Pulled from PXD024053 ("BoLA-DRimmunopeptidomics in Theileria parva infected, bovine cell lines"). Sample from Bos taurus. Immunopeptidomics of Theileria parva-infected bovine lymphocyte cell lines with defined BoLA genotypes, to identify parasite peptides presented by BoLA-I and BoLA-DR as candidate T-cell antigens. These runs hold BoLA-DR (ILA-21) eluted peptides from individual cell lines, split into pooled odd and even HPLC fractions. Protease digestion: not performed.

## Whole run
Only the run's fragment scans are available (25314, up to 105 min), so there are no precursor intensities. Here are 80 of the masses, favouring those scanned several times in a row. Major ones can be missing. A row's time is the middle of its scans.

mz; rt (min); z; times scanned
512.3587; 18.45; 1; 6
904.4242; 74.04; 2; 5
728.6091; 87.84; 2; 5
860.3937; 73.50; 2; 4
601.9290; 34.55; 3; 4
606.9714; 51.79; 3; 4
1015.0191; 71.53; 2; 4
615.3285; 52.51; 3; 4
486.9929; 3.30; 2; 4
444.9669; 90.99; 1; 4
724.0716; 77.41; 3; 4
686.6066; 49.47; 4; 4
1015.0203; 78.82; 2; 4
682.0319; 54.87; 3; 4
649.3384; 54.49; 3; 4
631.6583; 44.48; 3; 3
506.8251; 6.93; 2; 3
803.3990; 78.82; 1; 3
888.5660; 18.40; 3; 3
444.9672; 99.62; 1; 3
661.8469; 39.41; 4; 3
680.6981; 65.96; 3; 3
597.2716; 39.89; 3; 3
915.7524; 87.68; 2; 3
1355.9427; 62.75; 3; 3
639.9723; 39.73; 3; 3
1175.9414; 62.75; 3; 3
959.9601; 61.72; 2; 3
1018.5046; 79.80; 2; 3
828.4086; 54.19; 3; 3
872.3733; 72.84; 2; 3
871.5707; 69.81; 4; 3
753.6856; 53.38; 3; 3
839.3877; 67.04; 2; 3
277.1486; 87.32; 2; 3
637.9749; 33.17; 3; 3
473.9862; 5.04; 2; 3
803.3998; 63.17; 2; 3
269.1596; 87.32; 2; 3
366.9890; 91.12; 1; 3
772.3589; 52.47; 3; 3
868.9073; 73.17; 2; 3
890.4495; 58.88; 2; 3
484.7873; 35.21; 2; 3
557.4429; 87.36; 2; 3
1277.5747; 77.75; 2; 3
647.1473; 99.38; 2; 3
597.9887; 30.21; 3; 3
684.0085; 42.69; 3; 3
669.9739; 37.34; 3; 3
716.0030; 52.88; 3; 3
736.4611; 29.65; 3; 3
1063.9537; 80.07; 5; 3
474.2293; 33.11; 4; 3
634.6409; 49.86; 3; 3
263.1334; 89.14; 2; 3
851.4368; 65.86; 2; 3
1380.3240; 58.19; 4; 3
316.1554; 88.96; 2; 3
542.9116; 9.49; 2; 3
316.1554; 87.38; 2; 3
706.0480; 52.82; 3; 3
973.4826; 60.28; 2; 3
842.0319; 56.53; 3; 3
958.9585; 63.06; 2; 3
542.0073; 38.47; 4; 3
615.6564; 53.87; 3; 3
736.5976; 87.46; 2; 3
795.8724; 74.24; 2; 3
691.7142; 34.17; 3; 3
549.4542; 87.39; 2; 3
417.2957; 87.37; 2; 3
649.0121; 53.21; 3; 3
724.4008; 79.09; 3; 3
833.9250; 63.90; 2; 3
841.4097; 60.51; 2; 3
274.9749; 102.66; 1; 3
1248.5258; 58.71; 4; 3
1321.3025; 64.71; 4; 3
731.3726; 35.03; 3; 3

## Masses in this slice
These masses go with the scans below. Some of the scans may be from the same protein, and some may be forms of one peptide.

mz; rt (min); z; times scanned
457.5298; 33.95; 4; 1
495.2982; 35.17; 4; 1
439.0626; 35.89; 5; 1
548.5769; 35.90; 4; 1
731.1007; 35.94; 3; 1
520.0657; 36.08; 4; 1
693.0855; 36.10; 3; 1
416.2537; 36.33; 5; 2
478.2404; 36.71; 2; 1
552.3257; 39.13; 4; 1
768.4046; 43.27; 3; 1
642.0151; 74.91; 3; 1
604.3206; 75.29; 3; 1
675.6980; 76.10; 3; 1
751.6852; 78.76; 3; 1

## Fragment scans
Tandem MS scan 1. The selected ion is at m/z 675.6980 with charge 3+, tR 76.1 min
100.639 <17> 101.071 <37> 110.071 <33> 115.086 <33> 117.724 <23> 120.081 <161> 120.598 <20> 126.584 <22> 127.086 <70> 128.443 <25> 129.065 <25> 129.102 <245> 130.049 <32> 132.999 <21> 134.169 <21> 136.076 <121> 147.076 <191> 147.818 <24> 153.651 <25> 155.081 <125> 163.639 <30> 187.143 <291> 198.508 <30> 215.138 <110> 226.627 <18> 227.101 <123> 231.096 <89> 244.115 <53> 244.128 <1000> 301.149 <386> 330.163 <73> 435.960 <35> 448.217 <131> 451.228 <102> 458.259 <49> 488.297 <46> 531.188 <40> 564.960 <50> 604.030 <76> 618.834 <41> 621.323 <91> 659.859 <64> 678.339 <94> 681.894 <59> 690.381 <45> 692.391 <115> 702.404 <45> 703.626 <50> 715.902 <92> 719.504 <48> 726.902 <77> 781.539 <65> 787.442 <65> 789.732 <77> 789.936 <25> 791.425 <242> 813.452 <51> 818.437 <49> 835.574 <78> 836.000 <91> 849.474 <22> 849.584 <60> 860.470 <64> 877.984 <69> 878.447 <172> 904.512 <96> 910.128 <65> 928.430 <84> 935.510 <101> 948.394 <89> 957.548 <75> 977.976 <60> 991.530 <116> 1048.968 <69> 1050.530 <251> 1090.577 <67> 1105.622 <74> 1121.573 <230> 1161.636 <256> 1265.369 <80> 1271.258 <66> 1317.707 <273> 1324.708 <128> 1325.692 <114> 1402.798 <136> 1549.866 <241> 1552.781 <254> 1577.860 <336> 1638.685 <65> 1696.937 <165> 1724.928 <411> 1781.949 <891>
Suggested sequence: TLDKYGILADARLFFGPQ (near certain, 99%)
Source protein: Fermitin family homolog 3 (FERMT3, Q32LP0)
Peak assignments: 101.071 = Imm-Q; 120.081 = Imm-F; 127.086 = internal-GP-CO; 129.065 = y1-H2O; 130.049 = y1-NH3; 136.076 = Imm-Y; 147.076 = y1; 155.081 = internal-GP; 187.143 = a2; 215.138 = b2; 227.101 = y2-NH3; 244.128 = y2; 301.149 = y3; 330.163 = b3; 448.217 = y4; 458.259 = b4; 488.297 = internal-ARLF; 621.323 = b5; 678.339 = b6; 715.902 = b13^2; 791.425 = b7; 904.512 = b8; 935.510 = y8; 1050.530 = y9; 1090.577 = b10; 1121.573 = y10; 1317.707 = b12; 1549.866 = a14; 1577.860 = b14; 1696.937 = a15; 1724.928 = b15; 1781.949 = b16

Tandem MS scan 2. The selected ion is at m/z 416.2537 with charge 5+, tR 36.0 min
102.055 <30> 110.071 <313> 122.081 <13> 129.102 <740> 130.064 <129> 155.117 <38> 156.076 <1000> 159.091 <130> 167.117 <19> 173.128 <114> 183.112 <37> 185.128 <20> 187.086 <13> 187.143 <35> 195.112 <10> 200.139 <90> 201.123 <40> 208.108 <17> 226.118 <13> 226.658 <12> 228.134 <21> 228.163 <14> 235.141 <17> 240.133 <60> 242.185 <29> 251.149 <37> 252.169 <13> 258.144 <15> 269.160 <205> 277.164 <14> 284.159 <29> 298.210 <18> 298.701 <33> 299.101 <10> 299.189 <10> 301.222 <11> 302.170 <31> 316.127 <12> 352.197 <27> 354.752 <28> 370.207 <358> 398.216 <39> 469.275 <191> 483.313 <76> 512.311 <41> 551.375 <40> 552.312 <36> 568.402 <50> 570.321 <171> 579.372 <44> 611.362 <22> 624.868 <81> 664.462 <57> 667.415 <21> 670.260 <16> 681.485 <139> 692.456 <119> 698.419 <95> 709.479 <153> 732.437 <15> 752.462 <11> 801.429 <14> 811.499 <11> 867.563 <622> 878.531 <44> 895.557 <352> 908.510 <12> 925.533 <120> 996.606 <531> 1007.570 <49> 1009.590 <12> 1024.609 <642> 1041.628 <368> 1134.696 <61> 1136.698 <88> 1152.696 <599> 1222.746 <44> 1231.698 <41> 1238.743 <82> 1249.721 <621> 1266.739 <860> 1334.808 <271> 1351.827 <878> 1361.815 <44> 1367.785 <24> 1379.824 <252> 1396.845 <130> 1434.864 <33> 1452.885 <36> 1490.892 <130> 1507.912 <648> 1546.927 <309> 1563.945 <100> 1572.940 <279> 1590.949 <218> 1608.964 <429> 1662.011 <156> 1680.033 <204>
Suggested sequence: VARRLIWEKNLKTVTLH (near certain, 99%)
Source protein: Cathepsin S (CTSS, P25326)
Peak assignments: 102.055 = Imm-E; 110.071 = Imm-H; 156.076 = y1; 159.091 = Imm-W; 173.128 = internal-TV-CO; 183.112 = internal-TV-H2O; 200.139 = internal-NL-CO; 201.123 = internal-TV; 228.134 = internal-NL; 235.141 = y4^2; 240.133 = internal-EK-H2O; 242.185 = internal-LK; 251.149 = y2-H2O; 258.144 = internal-EK; 269.160 = y2; 284.159 = internal-TVT-H2O; 298.701 = b5^2; 299.189 = b7^3; 302.170 = internal-TVT; 316.127 = internal-WE; 352.197 = y3-H2O; 370.207 = y3; 469.275 = y4; 483.313 = b4; 552.312 = y5-H2O; 570.321 = y5; 579.372 = b5-NH3; 624.868 = b10-H2O^2; 681.485 = a6; 692.456 = b6-NH3; 698.419 = y6; 709.479 = b6; 811.499 = y7; 867.563 = a7; 878.531 = b7-NH3; 895.557 = b7; 908.510 = y8-NH3; 996.606 = a8; 1007.570 = b8-NH3; 1024.609 = b8; 1152.696 = b9; 1238.743 = a10; 1249.721 = b10-NH3; 1266.739 = b10; 1351.827 = a11; 1361.815 = b11-H2O; 1379.824 = b11; 1490.892 = b12-NH3; 1507.912 = b12; 1590.949 = b13-H2O; 1608.964 = b13

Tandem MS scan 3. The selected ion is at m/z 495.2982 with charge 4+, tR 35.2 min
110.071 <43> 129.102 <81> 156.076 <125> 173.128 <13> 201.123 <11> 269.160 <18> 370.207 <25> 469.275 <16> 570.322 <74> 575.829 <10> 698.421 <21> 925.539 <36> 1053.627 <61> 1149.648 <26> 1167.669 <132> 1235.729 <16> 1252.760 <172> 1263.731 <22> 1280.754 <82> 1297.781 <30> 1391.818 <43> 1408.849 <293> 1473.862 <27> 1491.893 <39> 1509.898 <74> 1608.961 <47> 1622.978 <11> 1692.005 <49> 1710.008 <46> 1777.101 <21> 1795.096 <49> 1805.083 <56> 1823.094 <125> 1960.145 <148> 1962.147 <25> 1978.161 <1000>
Against scan 2, this peptide measures about 99.07 Da lighter. Recurring here: that scan's y1, y2, y3, y4, y5 and y6. Shifted by that mass: scan 2's b8 to 925.539 (b7 here), b9 to 1053.627 (b8 here), b10 to 1167.669 (b9 here), b11 to 1280.754 (b10 here), b12 to 1408.849 (b11 here).
Suggested sequence: ARRLIWEKNLKTVTLH (near certain, 99%)
Source protein: Cathepsin S (CTSS, P25326)
Peak assignments: 110.071 = Imm-H; 156.076 = y1; 173.128 = internal-TV-CO; 201.123 = internal-TV; 269.160 = y2; 370.207 = y3; 469.275 = y4; 570.322 = y5; 575.829 = b9-NH3^2; 698.421 = y6; 925.539 = b7; 1053.627 = b8; 1167.669 = b9; 1252.760 = a10; 1263.731 = b10-NH3; 1280.754 = b10; 1391.818 = b11-NH3; 1408.849 = b11; 1491.893 = b12-H2O; 1509.898 = b12; 1608.961 = b13; 1692.005 = b14-H2O; 1710.008 = b14; 1795.096 = a15; 1805.083 = b15-H2O; 1823.094 = b15; 1978.161 = precursor

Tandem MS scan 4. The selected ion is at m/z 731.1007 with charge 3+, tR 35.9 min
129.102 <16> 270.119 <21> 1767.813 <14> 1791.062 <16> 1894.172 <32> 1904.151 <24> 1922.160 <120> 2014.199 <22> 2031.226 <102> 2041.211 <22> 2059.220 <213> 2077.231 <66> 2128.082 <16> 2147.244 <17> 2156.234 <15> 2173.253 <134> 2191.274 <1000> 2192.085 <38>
Suggested sequence: VARRLIWEKNLKTVTLHN (toss-up, 60%) / other (toss-up, 40%)
Source protein: Cathepsin S (CTSS, P25326), if the peptide is right
Peak assignments: 270.119 = y2; 1791.062 = b15-H2O; 1894.172 = a16; 1904.151 = b16-H2O; 1922.160 = b16; 2031.226 = a17; 2041.211 = b17-H2O; 2059.220 = b17; 2191.274 = precursor

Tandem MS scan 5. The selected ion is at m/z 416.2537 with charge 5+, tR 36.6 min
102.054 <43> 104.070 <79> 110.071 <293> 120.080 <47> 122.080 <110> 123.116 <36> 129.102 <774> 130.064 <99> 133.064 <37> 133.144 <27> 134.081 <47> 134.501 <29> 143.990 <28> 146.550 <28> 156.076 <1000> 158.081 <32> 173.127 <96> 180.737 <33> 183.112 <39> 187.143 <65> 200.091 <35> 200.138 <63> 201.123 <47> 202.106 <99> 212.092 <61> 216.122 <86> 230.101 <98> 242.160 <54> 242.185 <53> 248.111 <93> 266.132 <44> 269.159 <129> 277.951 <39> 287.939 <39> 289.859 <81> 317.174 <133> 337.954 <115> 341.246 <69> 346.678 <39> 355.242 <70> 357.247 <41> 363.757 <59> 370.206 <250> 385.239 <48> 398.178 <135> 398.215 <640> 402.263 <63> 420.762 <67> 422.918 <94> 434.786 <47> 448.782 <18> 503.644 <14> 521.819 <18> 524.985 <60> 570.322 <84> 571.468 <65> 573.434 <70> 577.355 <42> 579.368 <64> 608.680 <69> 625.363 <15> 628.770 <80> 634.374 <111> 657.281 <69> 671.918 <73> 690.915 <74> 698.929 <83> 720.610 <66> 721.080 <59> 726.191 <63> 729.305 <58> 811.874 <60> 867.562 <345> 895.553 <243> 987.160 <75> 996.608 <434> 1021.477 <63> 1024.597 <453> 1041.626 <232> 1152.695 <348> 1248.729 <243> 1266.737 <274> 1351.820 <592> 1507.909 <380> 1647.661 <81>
The same precursor as scan 2. Shared peaks include that scan's b8, b9, b10, b12, y1, y2, y3 and y5.
Suggested sequence: VARRLIWEKNLKTVTLH (near certain, 99%)
Source protein: Cathepsin S (CTSS, P25326)
Peak assignments: 102.054 = Imm-E; 110.071 = Imm-H; 156.076 = y1; 242.160 = b4^2; 269.159 = y2; 355.242 = b6^2; 370.206 = y3; 422.918 = b10^3; 570.322 = y5; 579.368 = b5-NH3; 625.363 = b10-NH3^2; 867.562 = a7; 895.553 = b7; 996.608 = a8; 1024.597 = b8; 1152.695 = b9; 1248.729 = b10-H2O; 1266.737 = b10; 1507.909 = b12

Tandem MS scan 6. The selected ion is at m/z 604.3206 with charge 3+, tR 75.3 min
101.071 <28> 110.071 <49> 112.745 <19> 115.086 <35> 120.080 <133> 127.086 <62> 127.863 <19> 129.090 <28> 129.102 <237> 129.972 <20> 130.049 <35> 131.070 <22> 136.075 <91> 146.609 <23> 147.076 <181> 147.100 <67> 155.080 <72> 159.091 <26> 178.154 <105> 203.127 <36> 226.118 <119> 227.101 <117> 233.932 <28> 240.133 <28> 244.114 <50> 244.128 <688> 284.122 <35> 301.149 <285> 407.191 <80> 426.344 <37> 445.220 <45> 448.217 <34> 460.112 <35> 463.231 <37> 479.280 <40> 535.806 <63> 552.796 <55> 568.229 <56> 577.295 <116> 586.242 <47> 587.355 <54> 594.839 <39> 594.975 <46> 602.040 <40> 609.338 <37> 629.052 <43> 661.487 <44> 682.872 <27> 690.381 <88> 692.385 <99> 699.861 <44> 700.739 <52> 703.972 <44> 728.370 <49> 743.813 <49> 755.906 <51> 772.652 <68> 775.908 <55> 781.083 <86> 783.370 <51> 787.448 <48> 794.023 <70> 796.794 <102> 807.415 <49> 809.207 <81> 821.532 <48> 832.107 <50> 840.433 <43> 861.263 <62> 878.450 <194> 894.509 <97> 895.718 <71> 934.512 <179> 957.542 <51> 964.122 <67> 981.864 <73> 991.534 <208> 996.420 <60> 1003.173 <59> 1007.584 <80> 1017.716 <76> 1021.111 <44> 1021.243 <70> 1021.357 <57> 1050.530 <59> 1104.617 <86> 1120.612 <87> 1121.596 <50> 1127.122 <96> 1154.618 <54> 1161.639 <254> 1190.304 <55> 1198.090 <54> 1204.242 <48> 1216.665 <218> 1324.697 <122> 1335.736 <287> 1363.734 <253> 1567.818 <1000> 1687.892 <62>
Compared with scan 1, the neutral mass is about 214.13 Da lighter. Shared peaks include scan 1's y1, y3, y4 and y9. Moved by the same mass: scan 1's b4 to 244.128 (b2 here), b5 to 407.191 (b3 here), b7 to 577.295 (b5 here), b8 to 690.381 (b6 here), b14 to 1363.734 (b12 here).
Suggested sequence: DKYGILADARLFFGPQ (near certain, 99%)
Source protein: Fermitin family homolog 3 (FERMT3, Q32LP0)
Peak assignments: 101.071 = Imm-Q; 120.080 = Imm-F; 127.086 = internal-GP-CO; 130.049 = y1-NH3; 136.075 = Imm-Y; 147.076 = y1; 155.080 = internal-GP; 226.118 = b2-H2O; 227.101 = b2-NH3; 244.128 = b2; 284.122 = y3-NH3; 301.149 = y3; 407.191 = b3; 448.217 = y4; 577.295 = b5; 690.381 = b6; 755.906 = b13^2; 1050.530 = y9; 1216.665 = b11; 1335.736 = a12; 1363.734 = b12; 1567.818 = b14

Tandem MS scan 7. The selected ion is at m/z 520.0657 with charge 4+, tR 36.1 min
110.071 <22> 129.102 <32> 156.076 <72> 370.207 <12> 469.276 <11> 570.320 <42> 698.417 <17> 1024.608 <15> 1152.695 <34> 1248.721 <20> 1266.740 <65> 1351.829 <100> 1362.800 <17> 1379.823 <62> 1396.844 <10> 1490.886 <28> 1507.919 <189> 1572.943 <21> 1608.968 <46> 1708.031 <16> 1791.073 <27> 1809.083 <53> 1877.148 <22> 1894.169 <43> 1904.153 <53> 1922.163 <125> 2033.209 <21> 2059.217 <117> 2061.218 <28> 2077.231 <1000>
Same neutral mass as scan 2, at another charge and at about the same time. The peaks in common include that scan's b11, b12, b13, y1, y3, y4, y5 and y6.
Suggested sequence: VARRLIWEKNLKTVTLH (near certain, 99%)
Source protein: Cathepsin S (CTSS, P25326)
Peak assignments: 110.071 = Imm-H; 156.076 = y1; 370.207 = y3; 469.276 = y4; 570.320 = y5; 698.417 = y6; 1024.608 = b8; 1152.695 = b9; 1248.721 = b10-H2O; 1266.740 = b10; 1351.829 = a11; 1362.800 = b11-NH3; 1379.823 = b11; 1490.886 = b12-NH3; 1507.919 = b12; 1608.968 = b13; 1708.031 = b14; 1791.073 = b15-H2O; 1809.083 = b15; 1894.169 = a16; 1904.153 = b16-H2O; 1922.163 = b16; 2077.231 = precursor

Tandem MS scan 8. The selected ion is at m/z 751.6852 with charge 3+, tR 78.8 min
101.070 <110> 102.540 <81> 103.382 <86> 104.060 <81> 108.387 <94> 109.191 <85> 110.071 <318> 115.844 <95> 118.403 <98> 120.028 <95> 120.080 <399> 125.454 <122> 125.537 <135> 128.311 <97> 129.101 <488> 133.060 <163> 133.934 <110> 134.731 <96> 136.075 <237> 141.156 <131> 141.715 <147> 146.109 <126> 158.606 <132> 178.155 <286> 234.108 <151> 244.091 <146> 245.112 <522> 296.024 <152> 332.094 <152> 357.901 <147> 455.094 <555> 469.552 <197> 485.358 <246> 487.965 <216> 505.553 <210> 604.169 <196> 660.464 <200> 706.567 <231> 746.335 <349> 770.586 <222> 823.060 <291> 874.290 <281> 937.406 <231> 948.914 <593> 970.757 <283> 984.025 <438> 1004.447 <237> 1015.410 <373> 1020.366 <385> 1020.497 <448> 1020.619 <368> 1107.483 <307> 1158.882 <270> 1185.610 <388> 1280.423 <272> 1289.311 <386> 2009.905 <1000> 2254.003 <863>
Suggested sequence: not identified

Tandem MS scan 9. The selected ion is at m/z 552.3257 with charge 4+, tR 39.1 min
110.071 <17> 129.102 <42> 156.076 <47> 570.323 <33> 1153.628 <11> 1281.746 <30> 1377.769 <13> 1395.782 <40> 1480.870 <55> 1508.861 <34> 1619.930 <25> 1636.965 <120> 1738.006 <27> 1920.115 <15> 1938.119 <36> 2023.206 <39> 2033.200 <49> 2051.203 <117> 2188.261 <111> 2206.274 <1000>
Relative to scan 7, the neutral mass is about 129.04 Da heavier. Shared peaks include that scan's y1 and y5. Shifted by that mass: scan 7's b9 to 1281.746 (b10 here), b10 to 1395.782 (b11 here), b11 to 1508.861 (b12 here), b12 to 1636.965 (b13 here), b13 to 1738.006 (b14 here).
Suggested sequence: EVARRLIWEKNLKTVTLH (very likely, 90%)
Source protein: Cathepsin S (CTSS, P25326)
Peak assignments: 110.071 = Imm-H; 156.076 = y1; 570.323 = y5; 1281.746 = b10; 1377.769 = b11-H2O; 1395.782 = b11; 1480.870 = a12; 1508.861 = b12; 1619.930 = b13-NH3; 1636.965 = b13; 1738.006 = b14; 1920.115 = b16-H2O; 1938.119 = b16; 2023.206 = a17; 2033.200 = b17-H2O; 2051.203 = b17; 2206.274 = precursor

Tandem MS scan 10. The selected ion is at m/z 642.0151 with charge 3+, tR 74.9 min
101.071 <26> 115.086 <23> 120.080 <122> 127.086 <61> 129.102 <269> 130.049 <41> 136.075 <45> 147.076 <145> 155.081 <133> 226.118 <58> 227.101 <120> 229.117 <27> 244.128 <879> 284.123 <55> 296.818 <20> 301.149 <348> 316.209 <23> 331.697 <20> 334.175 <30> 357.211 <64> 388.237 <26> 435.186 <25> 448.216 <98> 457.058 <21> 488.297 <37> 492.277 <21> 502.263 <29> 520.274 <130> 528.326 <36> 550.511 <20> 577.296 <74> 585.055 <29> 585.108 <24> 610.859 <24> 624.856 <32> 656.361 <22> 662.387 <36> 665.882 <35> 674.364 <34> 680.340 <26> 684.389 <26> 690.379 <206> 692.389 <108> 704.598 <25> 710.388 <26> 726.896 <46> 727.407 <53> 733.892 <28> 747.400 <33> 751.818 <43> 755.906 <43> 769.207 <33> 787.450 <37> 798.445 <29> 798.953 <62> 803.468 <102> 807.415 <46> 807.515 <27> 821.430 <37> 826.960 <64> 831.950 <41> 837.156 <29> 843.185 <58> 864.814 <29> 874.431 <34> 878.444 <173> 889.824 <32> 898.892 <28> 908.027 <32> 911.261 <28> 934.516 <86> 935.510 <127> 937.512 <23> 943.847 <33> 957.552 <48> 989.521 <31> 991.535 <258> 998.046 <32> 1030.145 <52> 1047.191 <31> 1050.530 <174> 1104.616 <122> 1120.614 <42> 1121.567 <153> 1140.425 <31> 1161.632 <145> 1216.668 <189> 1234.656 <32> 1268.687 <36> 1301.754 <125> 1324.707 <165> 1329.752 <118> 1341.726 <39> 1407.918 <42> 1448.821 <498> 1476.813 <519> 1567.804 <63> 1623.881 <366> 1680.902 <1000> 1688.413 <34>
Relative to scan 1, this peptide measures about 101.05 Da lighter. Shared peaks include scan 1's y1, y2, y3, y4, y8, y9 and y10. Moved by the same mass: that scan's b3 to 229.117 (b2 here), b4 to 357.211 (b3 here), b5 to 520.274 (b4 here), b6 to 577.296 (b5 here), b7 to 690.379 (b6 here).
Suggested sequence: LDKYGILADARLFFGPQ (near certain, 99%)
Source protein: Fermitin family homolog 3 (FERMT3, Q32LP0)
Peak assignments: 101.071 = Imm-Q; 120.080 = Imm-F; 127.086 = internal-GP-CO; 130.049 = y1-NH3; 136.075 = Imm-Y; 147.076 = y1; 155.081 = internal-GP; 226.118 = y2-H2O; 227.101 = y2-NH3; 229.117 = b2; 244.128 = y2; 284.123 = y3-NH3; 301.149 = y3; 334.175 = internal-YGI; 357.211 = b3; 448.216 = y4; 488.297 = internal-ARLF; 492.277 = a4; 502.263 = b4-H2O; 520.274 = b4; 577.296 = b5; 662.387 = a6; 690.379 = b6; 803.468 = b7; 831.950 = b15-H2O^2; 935.510 = y8; 989.521 = b9; 1050.530 = y9; 1121.567 = y10; 1216.668 = b11; 1234.656 = y11; 1301.754 = a12; 1329.752 = b12; 1448.821 = a13; 1476.813 = b13; 1623.881 = b14; 1680.902 = b15

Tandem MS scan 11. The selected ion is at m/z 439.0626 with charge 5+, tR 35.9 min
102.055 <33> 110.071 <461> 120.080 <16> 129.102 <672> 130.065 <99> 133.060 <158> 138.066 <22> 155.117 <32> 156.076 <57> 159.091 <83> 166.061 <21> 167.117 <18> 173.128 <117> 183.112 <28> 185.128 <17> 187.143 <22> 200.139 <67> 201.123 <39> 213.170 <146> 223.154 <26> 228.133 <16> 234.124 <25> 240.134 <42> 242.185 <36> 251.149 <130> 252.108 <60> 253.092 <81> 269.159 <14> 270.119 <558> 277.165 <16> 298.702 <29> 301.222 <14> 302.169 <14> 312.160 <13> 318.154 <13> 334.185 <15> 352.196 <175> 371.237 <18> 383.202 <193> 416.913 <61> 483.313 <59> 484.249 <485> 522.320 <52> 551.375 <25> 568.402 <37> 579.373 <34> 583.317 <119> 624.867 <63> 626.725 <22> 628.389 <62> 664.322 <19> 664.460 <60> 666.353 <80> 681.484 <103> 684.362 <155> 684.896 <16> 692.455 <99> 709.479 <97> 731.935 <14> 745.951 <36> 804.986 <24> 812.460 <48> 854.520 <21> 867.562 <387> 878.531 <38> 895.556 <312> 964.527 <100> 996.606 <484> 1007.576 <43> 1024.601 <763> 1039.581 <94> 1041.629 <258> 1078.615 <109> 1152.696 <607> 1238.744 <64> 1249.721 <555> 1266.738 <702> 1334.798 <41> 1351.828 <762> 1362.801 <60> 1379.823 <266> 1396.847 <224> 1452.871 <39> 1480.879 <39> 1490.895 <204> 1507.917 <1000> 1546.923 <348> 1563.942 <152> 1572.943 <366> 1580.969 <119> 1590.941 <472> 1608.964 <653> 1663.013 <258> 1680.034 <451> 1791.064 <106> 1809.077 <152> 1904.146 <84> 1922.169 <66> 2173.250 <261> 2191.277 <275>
Against scan 7, the neutral mass is about 114.04 Da heavier. The peaks in common include scan 7's b8, b9, b10, b11, b12, b13, b15 and b16. Moved by the same mass: that scan's y1 to 270.119 (y2 here), y3 to 484.249 (y4 here), y4 to 583.317 (y5 here), y5 to 684.362 (y6 here), y6 to 812.460 (y7 here).
Suggested sequence: VARRLIWEKNLKTVTLHN (near certain, 99%)
Source protein: Cathepsin S (CTSS, P25326)
Peak assignments: 102.055 = Imm-E; 110.071 = Imm-H; 133.060 = y1; 159.091 = Imm-W; 173.128 = internal-TV-CO; 183.112 = internal-TV-H2O; 200.139 = internal-NL-CO; 201.123 = internal-TV; 223.154 = internal-LH-CO; 228.133 = internal-NL; 242.185 = internal-LK; 251.149 = internal-LH; 252.108 = y2-H2O; 253.092 = y2-NH3; 270.119 = y2; 298.702 = b5^2; 302.169 = internal-TVT; 334.185 = internal-TLH-H2O; 352.196 = internal-TLH; 383.202 = y3; 483.313 = b4; 484.249 = y4; 579.373 = b5-NH3; 583.317 = y5; 624.867 = b10-H2O^2; 666.353 = y6-H2O; 681.484 = a6; 684.362 = y6; 692.455 = b6-NH3; 709.479 = b6; 745.951 = b12-NH3^2; 804.986 = b13^2; 812.460 = y7; 854.520 = b14^2; 867.562 = a7; 878.531 = b7-NH3; 895.556 = b7; 996.606 = a8; 1007.576 = b8-NH3; 1024.601 = b8; 1039.581 = y9; 1152.696 = b9; 1238.744 = a10; 1249.721 = b10-NH3; 1266.738 = b10; 1351.828 = a11; 1362.801 = b11-NH3; 1379.823 = b11; 1490.895 = b12-NH3; 1507.917 = b12; 1580.969 = a13; 1590.941 = b13-H2O; 1608.964 = b13; 1791.064 = b15-H2O; 1809.077 = b15; 1904.146 = b16-H2O; 1922.169 = b16; 2191.277 = precursor

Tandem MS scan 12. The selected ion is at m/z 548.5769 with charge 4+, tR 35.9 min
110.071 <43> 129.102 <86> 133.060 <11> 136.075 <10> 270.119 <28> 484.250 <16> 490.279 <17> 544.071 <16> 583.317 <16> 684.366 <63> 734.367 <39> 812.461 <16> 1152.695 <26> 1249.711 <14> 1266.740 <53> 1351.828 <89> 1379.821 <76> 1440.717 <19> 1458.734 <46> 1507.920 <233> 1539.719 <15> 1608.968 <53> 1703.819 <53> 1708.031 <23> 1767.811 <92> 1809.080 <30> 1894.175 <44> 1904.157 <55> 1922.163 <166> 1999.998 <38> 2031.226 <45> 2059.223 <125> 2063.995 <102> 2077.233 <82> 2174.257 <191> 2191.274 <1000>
Same neutral mass as scan 11, in a different charge state and at about the same time. Shared peaks include that scan's b15, b16, y1, y2, y4, y5, y6 and y7.
Suggested sequence: VARRLIWEKNLKTVTLHN (near certain, 99%)
Source protein: Cathepsin S (CTSS, P25326)
Peak assignments: 110.071 = Imm-H; 133.060 = y1; 270.119 = y2; 484.250 = y4; 544.071 = precursor-H2O^4; 583.317 = y5; 684.366 = y6; 812.461 = y7; 1152.695 = b9; 1249.711 = b10-NH3; 1266.740 = b10; 1351.828 = a11; 1379.821 = b11; 1507.920 = b12; 1608.968 = b13; 1708.031 = b14; 1809.080 = b15; 1894.175 = a16; 1904.157 = b16-H2O; 1922.163 = b16; 2031.226 = a17; 2059.223 = b17; 2191.274 = precursor

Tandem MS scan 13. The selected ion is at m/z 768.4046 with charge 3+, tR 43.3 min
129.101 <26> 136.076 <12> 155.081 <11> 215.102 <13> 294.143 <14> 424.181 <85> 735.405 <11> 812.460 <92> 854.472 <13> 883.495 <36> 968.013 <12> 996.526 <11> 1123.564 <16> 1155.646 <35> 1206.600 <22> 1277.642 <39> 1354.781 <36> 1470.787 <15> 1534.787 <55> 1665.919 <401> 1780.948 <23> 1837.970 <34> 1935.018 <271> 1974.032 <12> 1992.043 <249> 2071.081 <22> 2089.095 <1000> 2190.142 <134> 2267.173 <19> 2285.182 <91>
Suggested sequence: (ac)-ATPGPGDPVDAKSGKAPLAQRID (near certain, 99%)
Source protein: Cytochrome c oxidase assembly factor 3 homolog, mitochondrial (COA3, Q3T0E3)
Peak assignments: 155.081 = internal-PG; 215.102 = b2; 294.143 = b3-H2O; 424.181 = internal-PGPGD; 735.405 = y14^2; 812.460 = y7; 883.495 = y8; 968.013 = y19^2; 996.526 = y20^2; 1155.646 = y11; 1354.781 = y13; 1665.919 = y16; 1780.948 = y17; 1837.970 = y18; 1935.018 = y19; 1974.032 = y20-H2O; 1992.043 = y20; 2071.081 = y21-H2O; 2089.095 = y21; 2190.142 = y22

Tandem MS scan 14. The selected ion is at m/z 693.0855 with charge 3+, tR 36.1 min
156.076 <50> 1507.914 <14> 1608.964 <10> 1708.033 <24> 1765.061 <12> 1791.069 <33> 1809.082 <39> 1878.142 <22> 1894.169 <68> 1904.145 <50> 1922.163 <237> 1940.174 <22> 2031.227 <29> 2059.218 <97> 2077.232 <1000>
The same neutral mass as scan 7, in a different charge state and at about the same time. Shared peaks include scan 7's b12, b13, b14, b15, b16 and y1.
Suggested sequence: VARRLIWEKNLKTVTLH (very likely, 90%)
Source protein: Cathepsin S (CTSS, P25326)
Peak assignments: 156.076 = y1; 1507.914 = b12; 1608.964 = b13; 1708.033 = b14; 1791.069 = b15-H2O; 1809.082 = b15; 1894.169 = a16; 1904.145 = b16-H2O; 1922.163 = b16; 2077.232 = precursor

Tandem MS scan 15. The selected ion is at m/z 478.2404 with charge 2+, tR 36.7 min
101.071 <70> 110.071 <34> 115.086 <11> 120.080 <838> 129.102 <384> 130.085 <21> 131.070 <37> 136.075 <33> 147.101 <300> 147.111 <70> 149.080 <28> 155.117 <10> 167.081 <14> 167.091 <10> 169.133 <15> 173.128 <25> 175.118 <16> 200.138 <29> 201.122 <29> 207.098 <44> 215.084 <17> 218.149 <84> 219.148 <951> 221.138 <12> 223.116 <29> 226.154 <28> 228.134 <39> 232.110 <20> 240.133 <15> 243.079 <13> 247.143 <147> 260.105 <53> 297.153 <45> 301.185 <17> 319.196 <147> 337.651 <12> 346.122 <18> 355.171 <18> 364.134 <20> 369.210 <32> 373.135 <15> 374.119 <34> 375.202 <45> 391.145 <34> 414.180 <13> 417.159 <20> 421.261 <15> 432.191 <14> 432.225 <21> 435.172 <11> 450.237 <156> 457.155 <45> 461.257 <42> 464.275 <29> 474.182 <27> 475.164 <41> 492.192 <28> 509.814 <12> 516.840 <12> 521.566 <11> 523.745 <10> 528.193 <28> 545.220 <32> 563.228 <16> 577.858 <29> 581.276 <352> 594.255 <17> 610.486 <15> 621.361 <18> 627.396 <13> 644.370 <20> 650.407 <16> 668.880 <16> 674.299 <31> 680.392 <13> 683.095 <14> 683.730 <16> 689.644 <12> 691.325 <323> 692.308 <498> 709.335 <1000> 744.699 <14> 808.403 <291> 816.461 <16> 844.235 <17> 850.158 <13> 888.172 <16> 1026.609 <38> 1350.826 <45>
Suggested sequence: no reliable match

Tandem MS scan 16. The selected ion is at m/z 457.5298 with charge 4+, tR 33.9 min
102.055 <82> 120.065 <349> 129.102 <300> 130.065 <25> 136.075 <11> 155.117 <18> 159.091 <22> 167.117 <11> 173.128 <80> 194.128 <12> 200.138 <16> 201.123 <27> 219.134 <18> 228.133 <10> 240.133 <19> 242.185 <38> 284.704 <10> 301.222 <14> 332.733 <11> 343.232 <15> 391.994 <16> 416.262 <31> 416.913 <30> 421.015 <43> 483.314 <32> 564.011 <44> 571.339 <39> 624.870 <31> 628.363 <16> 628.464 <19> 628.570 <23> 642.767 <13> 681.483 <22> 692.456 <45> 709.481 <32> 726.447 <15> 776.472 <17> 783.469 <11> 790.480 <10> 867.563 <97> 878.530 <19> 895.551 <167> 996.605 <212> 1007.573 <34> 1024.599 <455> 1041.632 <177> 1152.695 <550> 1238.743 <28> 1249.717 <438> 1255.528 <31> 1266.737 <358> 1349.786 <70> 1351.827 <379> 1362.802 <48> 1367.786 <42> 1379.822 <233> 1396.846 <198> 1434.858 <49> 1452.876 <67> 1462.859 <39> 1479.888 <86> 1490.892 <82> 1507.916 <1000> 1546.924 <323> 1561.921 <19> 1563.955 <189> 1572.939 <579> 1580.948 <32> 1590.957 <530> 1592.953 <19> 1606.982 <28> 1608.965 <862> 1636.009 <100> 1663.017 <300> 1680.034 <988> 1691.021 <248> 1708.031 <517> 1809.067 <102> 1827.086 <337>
Compared with scan 2, this peptide measures about 250.14 Da lighter. Shared peaks include scan 2's b6, b7, b8, b9, b10, b11, b12 and b13. Moved by the same mass: scan 2's y3 to 120.065 (y1 here), y4 to 219.134 (y2 here).
Suggested sequence: VARRLIWEKNLKTVT (near certain, 99%)
Source protein: Cathepsin S (CTSS, P25326)
Peak assignments: 102.055 = y1-H2O; 120.065 = y1; 159.091 = Imm-W; 200.138 = internal-NL-CO; 201.123 = y2-H2O; 219.134 = y2; 228.133 = internal-NL; 242.185 = internal-LK; 343.232 = internal-LKT; 483.314 = b4; 624.870 = b10-H2O^2; 681.483 = a6; 692.456 = b6-NH3; 709.481 = b6; 867.563 = a7; 878.530 = b7-NH3; 895.551 = b7; 996.605 = a8; 1007.573 = b8-NH3; 1024.599 = b8; 1152.695 = b9; 1238.743 = a10; 1249.717 = b10-NH3; 1266.737 = b10; 1351.827 = a11; 1362.802 = b11-NH3; 1379.822 = b11; 1490.892 = b12-NH3; 1507.916 = b12; 1590.957 = b13-H2O; 1608.965 = b13; 1680.034 = a14; 1708.031 = b14; 1827.086 = precursor

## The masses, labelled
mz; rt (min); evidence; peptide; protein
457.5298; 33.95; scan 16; VARRLIWEKNLKTVT; CTSS
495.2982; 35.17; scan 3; ARRLIWEKNLKTVTLH; CTSS
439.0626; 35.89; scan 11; VARRLIWEKNLKTVTLHN; CTSS
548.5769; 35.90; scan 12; VARRLIWEKNLKTVTLHN; CTSS
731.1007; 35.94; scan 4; VARRLIWEKNLKTVTLHN (uncertain); CTSS, if the peptide is right
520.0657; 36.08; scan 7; VARRLIWEKNLKTVTLH; CTSS
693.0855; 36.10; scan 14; VARRLIWEKNLKTVTLH; CTSS
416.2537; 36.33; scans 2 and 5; VARRLIWEKNLKTVTLH; CTSS
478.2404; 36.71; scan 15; unknown; -
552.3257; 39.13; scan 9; EVARRLIWEKNLKTVTLH; CTSS
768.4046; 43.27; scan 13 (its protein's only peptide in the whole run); (ac)-ATPGPGDPVDAKSGKAPLAQRID; COA3 (rests on one peptide)
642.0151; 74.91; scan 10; LDKYGILADARLFFGPQ; FERMT3
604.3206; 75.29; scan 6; DKYGILADARLFFGPQ; FERMT3
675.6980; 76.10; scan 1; TLDKYGILADARLFFGPQ; FERMT3
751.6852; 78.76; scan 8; unknown; -

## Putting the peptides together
- Scans 1, 6 and 10: 3 peptides of Fermitin family homolog 3 (FERMT3, Q32LP0). These scans cover residues 79-96 of its 665 residues.
- Scans 2, 3, 5, 7, 9, 11, 12, 14 and 16: 5 peptides of Cathepsin S (CTSS, P25326). These scans cover residues 45-63 of its 331 residues. Scan 4 may belong here too.